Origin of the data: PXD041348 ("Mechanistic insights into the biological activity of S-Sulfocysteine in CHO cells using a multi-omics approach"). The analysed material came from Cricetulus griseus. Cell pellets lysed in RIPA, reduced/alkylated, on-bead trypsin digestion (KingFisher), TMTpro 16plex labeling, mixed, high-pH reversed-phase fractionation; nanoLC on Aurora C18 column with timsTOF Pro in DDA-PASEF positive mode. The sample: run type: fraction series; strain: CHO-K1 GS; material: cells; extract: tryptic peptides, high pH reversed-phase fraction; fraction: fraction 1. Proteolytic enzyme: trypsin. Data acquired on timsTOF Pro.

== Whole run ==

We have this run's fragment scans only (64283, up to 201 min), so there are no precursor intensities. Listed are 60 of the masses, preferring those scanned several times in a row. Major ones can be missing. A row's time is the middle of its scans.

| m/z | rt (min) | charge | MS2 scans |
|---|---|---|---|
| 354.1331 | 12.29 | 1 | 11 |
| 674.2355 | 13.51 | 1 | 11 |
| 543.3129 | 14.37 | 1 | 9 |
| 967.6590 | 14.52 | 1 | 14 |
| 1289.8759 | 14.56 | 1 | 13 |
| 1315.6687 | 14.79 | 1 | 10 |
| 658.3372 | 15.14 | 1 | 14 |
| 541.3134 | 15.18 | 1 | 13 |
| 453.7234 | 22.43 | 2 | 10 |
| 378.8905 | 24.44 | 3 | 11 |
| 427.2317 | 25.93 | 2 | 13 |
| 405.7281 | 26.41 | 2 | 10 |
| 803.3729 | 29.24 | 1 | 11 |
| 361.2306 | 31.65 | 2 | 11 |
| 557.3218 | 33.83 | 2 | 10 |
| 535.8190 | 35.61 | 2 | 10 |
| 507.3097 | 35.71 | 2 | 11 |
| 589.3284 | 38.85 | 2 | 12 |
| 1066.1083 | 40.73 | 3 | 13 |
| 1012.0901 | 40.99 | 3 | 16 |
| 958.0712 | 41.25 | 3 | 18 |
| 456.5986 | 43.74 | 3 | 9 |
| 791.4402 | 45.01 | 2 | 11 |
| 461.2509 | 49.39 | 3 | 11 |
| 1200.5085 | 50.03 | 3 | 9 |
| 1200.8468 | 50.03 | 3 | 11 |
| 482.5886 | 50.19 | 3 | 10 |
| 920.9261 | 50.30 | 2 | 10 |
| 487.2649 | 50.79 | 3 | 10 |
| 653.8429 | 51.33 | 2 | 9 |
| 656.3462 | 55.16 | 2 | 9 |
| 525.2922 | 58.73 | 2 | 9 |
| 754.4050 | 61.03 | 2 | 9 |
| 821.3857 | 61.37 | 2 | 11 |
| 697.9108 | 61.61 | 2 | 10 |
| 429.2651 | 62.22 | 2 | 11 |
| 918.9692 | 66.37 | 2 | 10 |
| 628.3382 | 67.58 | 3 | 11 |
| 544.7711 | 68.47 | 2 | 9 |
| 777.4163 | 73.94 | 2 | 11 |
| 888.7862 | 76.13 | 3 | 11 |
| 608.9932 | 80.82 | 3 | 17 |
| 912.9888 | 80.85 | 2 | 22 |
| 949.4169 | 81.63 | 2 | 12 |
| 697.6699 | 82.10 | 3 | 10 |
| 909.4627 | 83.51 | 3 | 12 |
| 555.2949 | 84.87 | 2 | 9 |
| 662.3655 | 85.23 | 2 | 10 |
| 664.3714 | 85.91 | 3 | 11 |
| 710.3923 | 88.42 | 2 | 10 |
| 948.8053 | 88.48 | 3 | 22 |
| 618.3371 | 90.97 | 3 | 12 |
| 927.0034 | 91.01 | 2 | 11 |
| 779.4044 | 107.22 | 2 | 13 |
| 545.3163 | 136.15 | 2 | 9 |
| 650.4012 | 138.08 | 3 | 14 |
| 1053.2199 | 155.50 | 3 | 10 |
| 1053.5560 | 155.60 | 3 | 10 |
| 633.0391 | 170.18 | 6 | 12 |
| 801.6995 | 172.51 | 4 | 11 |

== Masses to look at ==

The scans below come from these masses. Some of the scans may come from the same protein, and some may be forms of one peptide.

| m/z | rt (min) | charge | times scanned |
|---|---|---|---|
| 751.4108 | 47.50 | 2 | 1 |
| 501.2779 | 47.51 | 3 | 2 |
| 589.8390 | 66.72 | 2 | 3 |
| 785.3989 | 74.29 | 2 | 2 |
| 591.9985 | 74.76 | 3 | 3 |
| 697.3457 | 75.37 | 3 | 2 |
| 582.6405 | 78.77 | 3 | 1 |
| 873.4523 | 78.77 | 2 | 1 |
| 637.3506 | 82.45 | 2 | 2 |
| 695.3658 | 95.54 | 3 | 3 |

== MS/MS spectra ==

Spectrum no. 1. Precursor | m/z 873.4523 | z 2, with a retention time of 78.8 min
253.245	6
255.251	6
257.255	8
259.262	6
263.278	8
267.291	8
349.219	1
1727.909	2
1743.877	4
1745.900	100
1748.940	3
Top candidate: (+304.21)-AQEGPDAEIIGGER (60%)
From: Nucleolar pre-ribosomal-associated protein 1 isoform X2 (Urb1, A0A9J7GZC6), if the peptide is right
Peak annotations: 1745.90 parent

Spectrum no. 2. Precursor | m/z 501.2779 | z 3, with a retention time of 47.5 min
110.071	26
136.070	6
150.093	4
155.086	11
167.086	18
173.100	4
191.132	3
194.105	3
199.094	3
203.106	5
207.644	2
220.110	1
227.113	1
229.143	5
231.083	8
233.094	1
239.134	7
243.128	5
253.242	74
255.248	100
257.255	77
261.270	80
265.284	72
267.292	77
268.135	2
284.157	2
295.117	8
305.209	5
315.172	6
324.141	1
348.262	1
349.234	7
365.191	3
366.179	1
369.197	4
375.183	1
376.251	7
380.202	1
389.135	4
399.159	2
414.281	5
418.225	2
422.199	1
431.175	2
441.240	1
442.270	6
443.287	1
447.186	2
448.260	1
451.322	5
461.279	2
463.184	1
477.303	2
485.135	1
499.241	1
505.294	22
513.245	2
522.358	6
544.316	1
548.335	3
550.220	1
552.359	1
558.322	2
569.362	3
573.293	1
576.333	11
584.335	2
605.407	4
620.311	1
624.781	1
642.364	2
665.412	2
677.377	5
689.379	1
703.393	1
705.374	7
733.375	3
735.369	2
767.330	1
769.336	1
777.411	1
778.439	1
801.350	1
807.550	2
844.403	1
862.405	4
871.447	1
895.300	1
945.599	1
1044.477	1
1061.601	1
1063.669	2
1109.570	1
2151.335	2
Top candidate: (+304.21)-AEAEQM(+15.99)AK(+304.21) (90%)
From: Flotillin (Flot1, A0A8C2MQG0)
Peak annotations: 376.25 b1 | 451.32 y1 | 477.30 a2 | 505.29 b2 | 522.36 y2 | 548.34 a3 | 558.32 b3-H2O | 576.33 b3 | 677.38 a4 | 705.37 b4

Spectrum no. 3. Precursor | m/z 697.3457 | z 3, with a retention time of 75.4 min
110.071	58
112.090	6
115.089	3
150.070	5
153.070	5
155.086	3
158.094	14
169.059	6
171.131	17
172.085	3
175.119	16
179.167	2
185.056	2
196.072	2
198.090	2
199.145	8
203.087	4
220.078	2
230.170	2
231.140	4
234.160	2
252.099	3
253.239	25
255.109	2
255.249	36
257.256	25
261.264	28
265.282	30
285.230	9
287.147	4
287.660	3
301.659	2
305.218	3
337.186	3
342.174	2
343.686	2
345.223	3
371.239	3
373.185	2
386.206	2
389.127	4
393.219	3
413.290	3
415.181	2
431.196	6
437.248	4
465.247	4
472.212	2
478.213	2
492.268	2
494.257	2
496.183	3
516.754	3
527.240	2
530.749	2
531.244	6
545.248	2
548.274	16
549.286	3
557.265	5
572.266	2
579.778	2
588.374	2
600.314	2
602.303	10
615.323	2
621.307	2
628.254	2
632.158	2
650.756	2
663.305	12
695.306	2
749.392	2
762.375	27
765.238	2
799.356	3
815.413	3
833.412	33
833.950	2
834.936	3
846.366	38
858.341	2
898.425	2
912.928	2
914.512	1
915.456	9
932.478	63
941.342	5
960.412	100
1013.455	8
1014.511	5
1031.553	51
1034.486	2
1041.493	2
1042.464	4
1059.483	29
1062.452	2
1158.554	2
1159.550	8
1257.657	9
Top candidate: (+304.21)-C(+57.02)HEDNVVVAVDSATNR (99%)
From: Translation initiation factor eIF2B subunit epsilon (A0A8C2LPW1)
Peak annotations: 110.07 imm. H | 158.09 y1-NH3 | 175.12 y1 | 199.15 internal VV | 301.66 b2 2+ | 373.19 y3-NH3 | 437.25 a1 | 465.25 b1 | 531.24 y5-NH3 | 548.27 y5 | 579.78 b7 2+ | 602.30 b2 | 663.31 y6 | 762.38 y7 | 833.41 y8 | 846.37 b4 | 915.46 y9-NH3 | 932.48 y9 | 960.41 b5 | 1014.51 y10-NH3 | 1031.55 y10 | 1042.46 b6-NH3 | 1059.48 b6 | 1158.55 b7

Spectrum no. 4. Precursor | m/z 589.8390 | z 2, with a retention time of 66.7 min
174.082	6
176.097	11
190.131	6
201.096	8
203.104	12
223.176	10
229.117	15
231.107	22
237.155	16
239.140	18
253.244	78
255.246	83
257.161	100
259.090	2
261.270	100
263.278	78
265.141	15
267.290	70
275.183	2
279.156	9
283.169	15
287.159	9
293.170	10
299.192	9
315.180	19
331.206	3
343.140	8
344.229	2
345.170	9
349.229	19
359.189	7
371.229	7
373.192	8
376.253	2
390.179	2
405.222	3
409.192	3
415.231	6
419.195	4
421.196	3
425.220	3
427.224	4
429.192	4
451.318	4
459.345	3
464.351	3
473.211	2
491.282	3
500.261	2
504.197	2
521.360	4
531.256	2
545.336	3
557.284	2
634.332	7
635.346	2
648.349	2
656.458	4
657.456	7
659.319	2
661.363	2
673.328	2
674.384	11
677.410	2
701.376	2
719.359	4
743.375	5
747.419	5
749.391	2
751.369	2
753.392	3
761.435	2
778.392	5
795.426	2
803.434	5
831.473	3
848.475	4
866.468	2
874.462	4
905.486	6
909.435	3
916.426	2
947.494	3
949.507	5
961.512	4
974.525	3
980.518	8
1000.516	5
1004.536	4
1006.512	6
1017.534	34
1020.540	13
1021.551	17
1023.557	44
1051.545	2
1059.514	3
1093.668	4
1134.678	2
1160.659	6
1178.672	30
Top candidate: (+304.21)-AEELTGVR (90%)
From: Nucleolar pre-ribosomal-associated protein 1 isoform X2 (Urb1, A0A9J7GZC6)
Peak annotations: 257.16 y2-NH3 | 331.21 y3 | 376.25 b1 | 415.23 y4-NH3 | 545.34 y5 | 634.33 b3 | 674.38 y6 | 747.42 b4 | 803.43 y7 | 848.48 b5 | 905.49 b6 | 1178.67 parent

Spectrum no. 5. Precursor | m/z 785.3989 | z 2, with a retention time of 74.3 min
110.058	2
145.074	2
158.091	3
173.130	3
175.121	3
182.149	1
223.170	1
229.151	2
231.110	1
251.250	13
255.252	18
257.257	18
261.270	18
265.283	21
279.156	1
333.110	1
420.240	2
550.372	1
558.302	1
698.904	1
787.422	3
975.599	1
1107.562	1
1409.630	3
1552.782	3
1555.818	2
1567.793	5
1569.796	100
Top candidate: (+304.21)-DSLETESLESR (60%)
From: Ribonuclease P protein subunit p38 (Rpp38, G3GVS1), if the peptide is right
Peak annotations: 158.09 y1-NH3 | 175.12 y1 | 420.24 b1 | 1569.80 parent

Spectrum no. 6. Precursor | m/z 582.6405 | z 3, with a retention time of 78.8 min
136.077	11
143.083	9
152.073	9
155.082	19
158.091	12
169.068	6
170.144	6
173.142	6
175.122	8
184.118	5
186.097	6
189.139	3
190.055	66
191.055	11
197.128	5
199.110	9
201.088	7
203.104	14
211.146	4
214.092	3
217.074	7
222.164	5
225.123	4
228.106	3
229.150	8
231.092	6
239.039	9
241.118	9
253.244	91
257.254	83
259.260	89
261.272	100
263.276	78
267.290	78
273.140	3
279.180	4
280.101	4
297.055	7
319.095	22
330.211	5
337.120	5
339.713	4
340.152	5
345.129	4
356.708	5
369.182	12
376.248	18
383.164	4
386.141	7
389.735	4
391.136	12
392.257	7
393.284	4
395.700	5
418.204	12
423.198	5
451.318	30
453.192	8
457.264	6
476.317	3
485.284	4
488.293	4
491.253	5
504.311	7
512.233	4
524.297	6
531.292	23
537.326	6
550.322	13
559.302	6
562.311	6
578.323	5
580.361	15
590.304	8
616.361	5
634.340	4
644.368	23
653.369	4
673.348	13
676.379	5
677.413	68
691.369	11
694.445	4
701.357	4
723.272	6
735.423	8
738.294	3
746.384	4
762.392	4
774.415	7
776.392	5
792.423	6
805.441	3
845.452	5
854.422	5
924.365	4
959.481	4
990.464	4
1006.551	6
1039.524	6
Top candidate: (+304.21)-AQEGPDAEIIGGER (90%)
From: Nucleolar pre-ribosomal-associated protein 1 isoform X2 (Urb1, A0A9J7GZC6)
Peak annotations: 158.09 y1-NH3 | 175.12 y1 | 376.25 b1 | 418.20 y4 | 476.32 a2 | 504.31 b2 | 531.29 y5 | 644.37 y6 | 673.35 b4-NH3 | 959.48 y9 | 1039.52 y10-NH3

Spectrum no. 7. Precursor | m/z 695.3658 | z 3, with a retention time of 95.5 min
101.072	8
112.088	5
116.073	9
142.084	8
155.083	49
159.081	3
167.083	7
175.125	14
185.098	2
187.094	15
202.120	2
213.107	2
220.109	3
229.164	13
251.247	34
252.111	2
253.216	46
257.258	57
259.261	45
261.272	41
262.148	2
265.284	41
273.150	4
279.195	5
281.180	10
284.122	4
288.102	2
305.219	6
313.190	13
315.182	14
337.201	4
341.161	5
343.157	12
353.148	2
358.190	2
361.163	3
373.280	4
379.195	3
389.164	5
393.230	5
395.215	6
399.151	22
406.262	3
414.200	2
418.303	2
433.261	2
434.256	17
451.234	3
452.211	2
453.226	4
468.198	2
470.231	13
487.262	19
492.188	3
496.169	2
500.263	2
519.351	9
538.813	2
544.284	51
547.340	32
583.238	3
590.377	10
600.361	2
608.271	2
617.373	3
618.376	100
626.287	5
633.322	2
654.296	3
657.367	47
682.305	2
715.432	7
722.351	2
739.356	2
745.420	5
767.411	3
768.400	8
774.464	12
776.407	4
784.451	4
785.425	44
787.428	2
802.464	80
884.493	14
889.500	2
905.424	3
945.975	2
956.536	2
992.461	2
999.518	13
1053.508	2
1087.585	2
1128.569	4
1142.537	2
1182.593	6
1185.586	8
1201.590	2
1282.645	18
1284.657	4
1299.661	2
Top candidate: (+304.21)-ELAPSPGEDVQLGPQSR (99%)
From: Procollagen C-endopeptidase enhancer 1 (H671_4g12064, G3I664)
Peak annotations: 101.07 imm. Q | 112.09 imm. R-NH3 | 155.08 internal PG | 187.09 y3-NH3 2+ | 262.15 y2 | 284.12 internal PGE | 399.15 internal PGED | 406.26 a1 | 434.26 b1 | 470.23 y4-NH3 | 487.26 y4 | 500.26 y9 2+ | 519.35 a2 | 544.28 y5 | 547.34 b2 | 583.24 internal PSPGED | 590.38 a3 | 600.36 b3-H2O | 618.38 b3 | 657.37 y6 | 715.43 b4 | 767.41 y7-H2O | 768.40 y7-NH3 | 774.46 a5 | 784.45 b5-H2O | 785.43 y7 | 802.46 b5 | 884.49 y8 | 956.54 b7 | 999.52 y9 | 1128.57 y10 | 1182.59 b9-H2O | 1185.59 y11 | 1282.65 y12 | 1299.66 b10

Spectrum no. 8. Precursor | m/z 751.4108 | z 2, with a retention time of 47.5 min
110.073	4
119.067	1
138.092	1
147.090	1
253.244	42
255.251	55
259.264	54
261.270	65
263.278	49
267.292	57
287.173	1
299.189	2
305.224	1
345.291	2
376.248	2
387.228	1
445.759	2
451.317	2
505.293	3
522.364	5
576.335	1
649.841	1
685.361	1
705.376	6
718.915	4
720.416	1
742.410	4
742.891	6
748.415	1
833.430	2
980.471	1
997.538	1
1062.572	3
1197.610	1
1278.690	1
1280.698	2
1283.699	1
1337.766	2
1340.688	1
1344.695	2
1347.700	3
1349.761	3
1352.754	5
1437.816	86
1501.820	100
The same neutral mass as scan 2, at another charge and at about the same time. Recurring here: that scan's b1, b2, b3, b4, y1 and y2.
Top candidate: (+304.21)-AEAEQM(+15.99)AK(+304.21) (90%)
From: Flotillin (Flot1, A0A8C2MQG0)
Peak annotations: 376.25 b1 | 451.32 y1 | 505.29 b2 | 522.36 y2 | 576.34 b3 | 705.38 b4 | 742.41 parent-H2O 2+ | 742.89 parent-NH3 2+ | 833.43 b5 | 980.47 b6 | 997.54 y6 | 1062.57 y7-CH4SO | 1501.82 parent

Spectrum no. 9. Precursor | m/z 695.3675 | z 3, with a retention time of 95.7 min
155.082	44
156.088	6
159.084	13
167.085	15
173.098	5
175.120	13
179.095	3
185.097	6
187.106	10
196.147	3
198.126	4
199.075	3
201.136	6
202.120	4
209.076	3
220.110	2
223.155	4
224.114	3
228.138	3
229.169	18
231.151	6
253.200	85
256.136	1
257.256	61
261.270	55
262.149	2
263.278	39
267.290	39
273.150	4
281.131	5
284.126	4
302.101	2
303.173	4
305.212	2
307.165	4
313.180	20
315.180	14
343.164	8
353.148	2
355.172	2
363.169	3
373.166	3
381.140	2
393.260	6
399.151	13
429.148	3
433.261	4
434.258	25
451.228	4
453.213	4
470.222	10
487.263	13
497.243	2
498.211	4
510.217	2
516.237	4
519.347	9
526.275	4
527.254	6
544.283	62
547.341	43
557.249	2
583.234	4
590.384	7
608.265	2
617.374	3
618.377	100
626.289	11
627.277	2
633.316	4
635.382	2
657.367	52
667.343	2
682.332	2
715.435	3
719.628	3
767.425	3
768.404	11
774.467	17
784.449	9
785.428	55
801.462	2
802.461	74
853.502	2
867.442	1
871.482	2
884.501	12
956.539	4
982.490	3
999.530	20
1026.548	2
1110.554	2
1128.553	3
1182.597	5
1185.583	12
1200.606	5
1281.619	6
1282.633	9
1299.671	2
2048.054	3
Same precursor as scan 7 and at about the same time. The peaks in common include that scan's y5, y6, y7, y8, y9, y10, y11 and y12.
Top candidate: (+304.21)-ELAPSPGEDVQLGPQSR (99%)
From: Procollagen C-endopeptidase enhancer 1 (H671_4g12064, G3I664)
Peak annotations: 155.08 internal PG | 175.12 y1 | 262.15 y2 | 284.13 internal PGE | 305.21 whole tag | 343.16 internal DVQ | 399.15 internal PGED | 434.26 b1 | 487.26 y4 | 519.35 a2 | 526.28 y5-H2O | 527.25 y5-NH3 | 544.28 y5 | 547.34 b2 | 583.23 internal PSPGED | 590.38 a3 | 618.38 b3 | 633.32 y12-NH3 2+ | 657.37 y6 | 715.44 b4 | 767.43 y7-H2O | 768.40 y7-NH3 | 774.47 a5 | 784.45 b5-H2O | 785.43 y7 | 802.46 b5 | 884.50 y8 | 956.54 b7 | 982.49 y9-NH3 | 999.53 y9 | 1110.55 y10-H2O | 1128.55 y10 | 1182.60 b9-H2O | 1185.58 y11 | 1200.61 b9 | 1282.63 y12 | 1299.67 b10

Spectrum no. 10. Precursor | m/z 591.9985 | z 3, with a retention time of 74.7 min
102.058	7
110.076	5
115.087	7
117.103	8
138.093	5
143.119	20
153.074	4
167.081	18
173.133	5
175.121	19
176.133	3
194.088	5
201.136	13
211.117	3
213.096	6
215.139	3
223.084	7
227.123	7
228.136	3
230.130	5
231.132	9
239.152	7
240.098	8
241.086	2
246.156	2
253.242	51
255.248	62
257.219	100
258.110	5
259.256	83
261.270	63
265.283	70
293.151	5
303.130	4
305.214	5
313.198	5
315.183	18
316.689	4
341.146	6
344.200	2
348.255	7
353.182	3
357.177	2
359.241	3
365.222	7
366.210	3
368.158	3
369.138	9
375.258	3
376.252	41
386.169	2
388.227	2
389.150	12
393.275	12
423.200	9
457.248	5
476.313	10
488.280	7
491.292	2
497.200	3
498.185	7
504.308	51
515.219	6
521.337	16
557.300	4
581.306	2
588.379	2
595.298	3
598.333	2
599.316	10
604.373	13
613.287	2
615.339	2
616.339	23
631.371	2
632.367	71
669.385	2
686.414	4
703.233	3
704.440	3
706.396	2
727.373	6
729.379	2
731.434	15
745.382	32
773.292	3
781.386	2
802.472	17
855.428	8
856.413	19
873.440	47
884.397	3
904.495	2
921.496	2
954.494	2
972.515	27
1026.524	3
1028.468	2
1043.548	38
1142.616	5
Top candidate: (+304.21)-AQQVAVQEQEIAR (99%)
From: Flotillin (Flot1, A0A8C2MQG0)
Peak annotations: 175.12 y1 | 246.16 y2 | 305.21 whole tag | 348.26 a1 | 357.18 internal VQE | 359.24 y3 | 368.16 internal QEQ-H2O | 376.25 b1 | 386.17 internal QEQ | 476.31 a2 | 488.28 y4 | 504.31 b2 | 598.33 y5-H2O | 599.32 y5-NH3 | 604.37 a3 | 615.34 b3-NH3 | 616.34 y5 | 632.37 b3 | 727.37 y6-H2O | 731.43 b4 | 745.38 y6 | 802.47 b5 | 855.43 y7-H2O | 856.41 y7-NH3 | 873.44 y7 | 954.49 y8-H2O | 972.52 y8 | 1026.52 y9-NH3 | 1043.55 y9 | 1142.62 y10

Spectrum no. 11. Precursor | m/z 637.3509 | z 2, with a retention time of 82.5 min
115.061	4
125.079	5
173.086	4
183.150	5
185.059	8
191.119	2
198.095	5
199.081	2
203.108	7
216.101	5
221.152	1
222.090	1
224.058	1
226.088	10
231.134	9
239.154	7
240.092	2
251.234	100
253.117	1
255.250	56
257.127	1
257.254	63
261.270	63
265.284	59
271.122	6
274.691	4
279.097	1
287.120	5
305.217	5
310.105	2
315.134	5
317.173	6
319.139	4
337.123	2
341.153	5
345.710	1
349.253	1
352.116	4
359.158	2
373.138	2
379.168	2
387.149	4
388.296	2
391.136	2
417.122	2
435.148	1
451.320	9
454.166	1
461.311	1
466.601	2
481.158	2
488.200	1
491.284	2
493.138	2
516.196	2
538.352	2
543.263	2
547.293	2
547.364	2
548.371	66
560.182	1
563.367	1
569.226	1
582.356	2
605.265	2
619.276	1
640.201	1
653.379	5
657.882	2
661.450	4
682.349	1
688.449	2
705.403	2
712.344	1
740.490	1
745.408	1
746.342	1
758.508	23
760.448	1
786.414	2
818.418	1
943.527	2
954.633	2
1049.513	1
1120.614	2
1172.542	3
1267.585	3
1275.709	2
Top candidate: (+42.01)-TNEEPLPK(+304.21) (98%)
From: Pre-mRNA-splicing regulator WTAP (I79_003975, G3H1F0)
Peak annotations: 359.16 a3 | 387.15 b3 | 451.32 y1 | 488.20 a4 | 516.20 b4 | 548.37 y2 | 661.45 y3 | 758.51 y4

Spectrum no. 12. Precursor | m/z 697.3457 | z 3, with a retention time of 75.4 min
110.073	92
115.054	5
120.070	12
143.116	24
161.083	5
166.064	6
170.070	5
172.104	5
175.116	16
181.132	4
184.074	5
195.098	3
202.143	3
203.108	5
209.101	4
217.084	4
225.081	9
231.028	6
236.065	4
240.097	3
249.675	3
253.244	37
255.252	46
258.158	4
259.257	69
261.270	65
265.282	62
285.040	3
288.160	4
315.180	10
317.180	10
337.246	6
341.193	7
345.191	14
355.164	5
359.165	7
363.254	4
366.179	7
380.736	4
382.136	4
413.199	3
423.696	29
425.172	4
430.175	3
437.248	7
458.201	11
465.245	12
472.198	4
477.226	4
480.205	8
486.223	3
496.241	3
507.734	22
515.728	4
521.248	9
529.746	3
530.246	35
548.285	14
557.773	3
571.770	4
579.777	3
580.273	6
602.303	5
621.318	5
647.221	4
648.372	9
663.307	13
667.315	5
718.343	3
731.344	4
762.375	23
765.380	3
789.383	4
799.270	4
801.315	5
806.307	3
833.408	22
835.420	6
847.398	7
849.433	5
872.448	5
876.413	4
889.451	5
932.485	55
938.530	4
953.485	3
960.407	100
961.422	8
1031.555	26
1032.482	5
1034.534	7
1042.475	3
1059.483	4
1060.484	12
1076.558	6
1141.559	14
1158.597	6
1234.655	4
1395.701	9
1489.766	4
The same precursor as scan 3 and at about the same time. The peaks in common include scan 3's b7 2+, y1, y5, y6, y7, y8, y9 and y10.
Top candidate: (+304.21)-C(+57.02)HEDNVVVAVDSATNR (99%)
From: Translation initiation factor eIF2B subunit epsilon (A0A8C2LPW1)
Peak annotations: 110.07 imm. H | 175.12 y1 | 366.18 b3 2+ | 382.14 internal HED | 423.70 b4 2+ | 437.25 a1 | 465.25 b1 | 472.20 b5-NH3 2+ | 521.25 b6-H2O 2+ | 530.25 b6 2+ | 548.29 y5 | 579.78 b7 2+ | 602.30 b2 | 663.31 y6 | 731.34 b3 | 762.38 y7 | 833.41 y8 | 932.49 y9 | 960.41 b5 | 1031.56 y10 | 1042.48 b6-NH3 | 1059.48 b6

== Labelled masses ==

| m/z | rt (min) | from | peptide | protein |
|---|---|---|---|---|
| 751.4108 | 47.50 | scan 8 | (+304.21)-AEAEQM(+15.99)AK(+304.21) | Flot1 |
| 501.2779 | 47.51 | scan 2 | (+304.21)-AEAEQM(+15.99)AK(+304.21) | Flot1 |
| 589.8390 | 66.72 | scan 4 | (+304.21)-AEELTGVR | Urb1 |
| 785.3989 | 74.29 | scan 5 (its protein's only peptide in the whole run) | (+304.21)-DSLETESLESR (uncertain) | Rpp38, if the peptide is right (rests on one peptide) |
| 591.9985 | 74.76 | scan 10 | (+304.21)-AQQVAVQEQEIAR | Flot1 |
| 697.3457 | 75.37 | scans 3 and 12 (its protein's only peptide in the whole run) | (+304.21)-C(+57.02)HEDNVVVAVDSATNR | Translation initiation factor eIF2B subunit epsilon (A0A8C2LPW1) (rests on one peptide) |
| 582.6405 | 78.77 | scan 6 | (+304.21)-AQEGPDAEIIGGER | Urb1 |
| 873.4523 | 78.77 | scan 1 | (+304.21)-AQEGPDAEIIGGER (uncertain) | Urb1, if the peptide is right |
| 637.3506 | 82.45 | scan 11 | (+42.01)-TNEEPLPK(+304.21) | Pre-mRNA-splicing regulator WTAP (G3H1F0) |
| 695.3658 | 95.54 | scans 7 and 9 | (+304.21)-ELAPSPGEDVQLGPQSR | Procollagen C-endopeptidase enhancer 1 (G3I664) |

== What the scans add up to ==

- Scans 2, 8 and 10: 2 peptides of Flotillin (Flot1, A0A8C2MQG0). These scans cover residues 262-274 and 333-340 of its 428 residues.
- Scans 4 and 6: 2 peptides of Nucleolar pre-ribosomal-associated protein 1 isoform X2 (Urb1, A0A9J7GZC6). These scans cover residues 23-30 and 653-666 of its 2297 residues. Scan 1 may belong here too.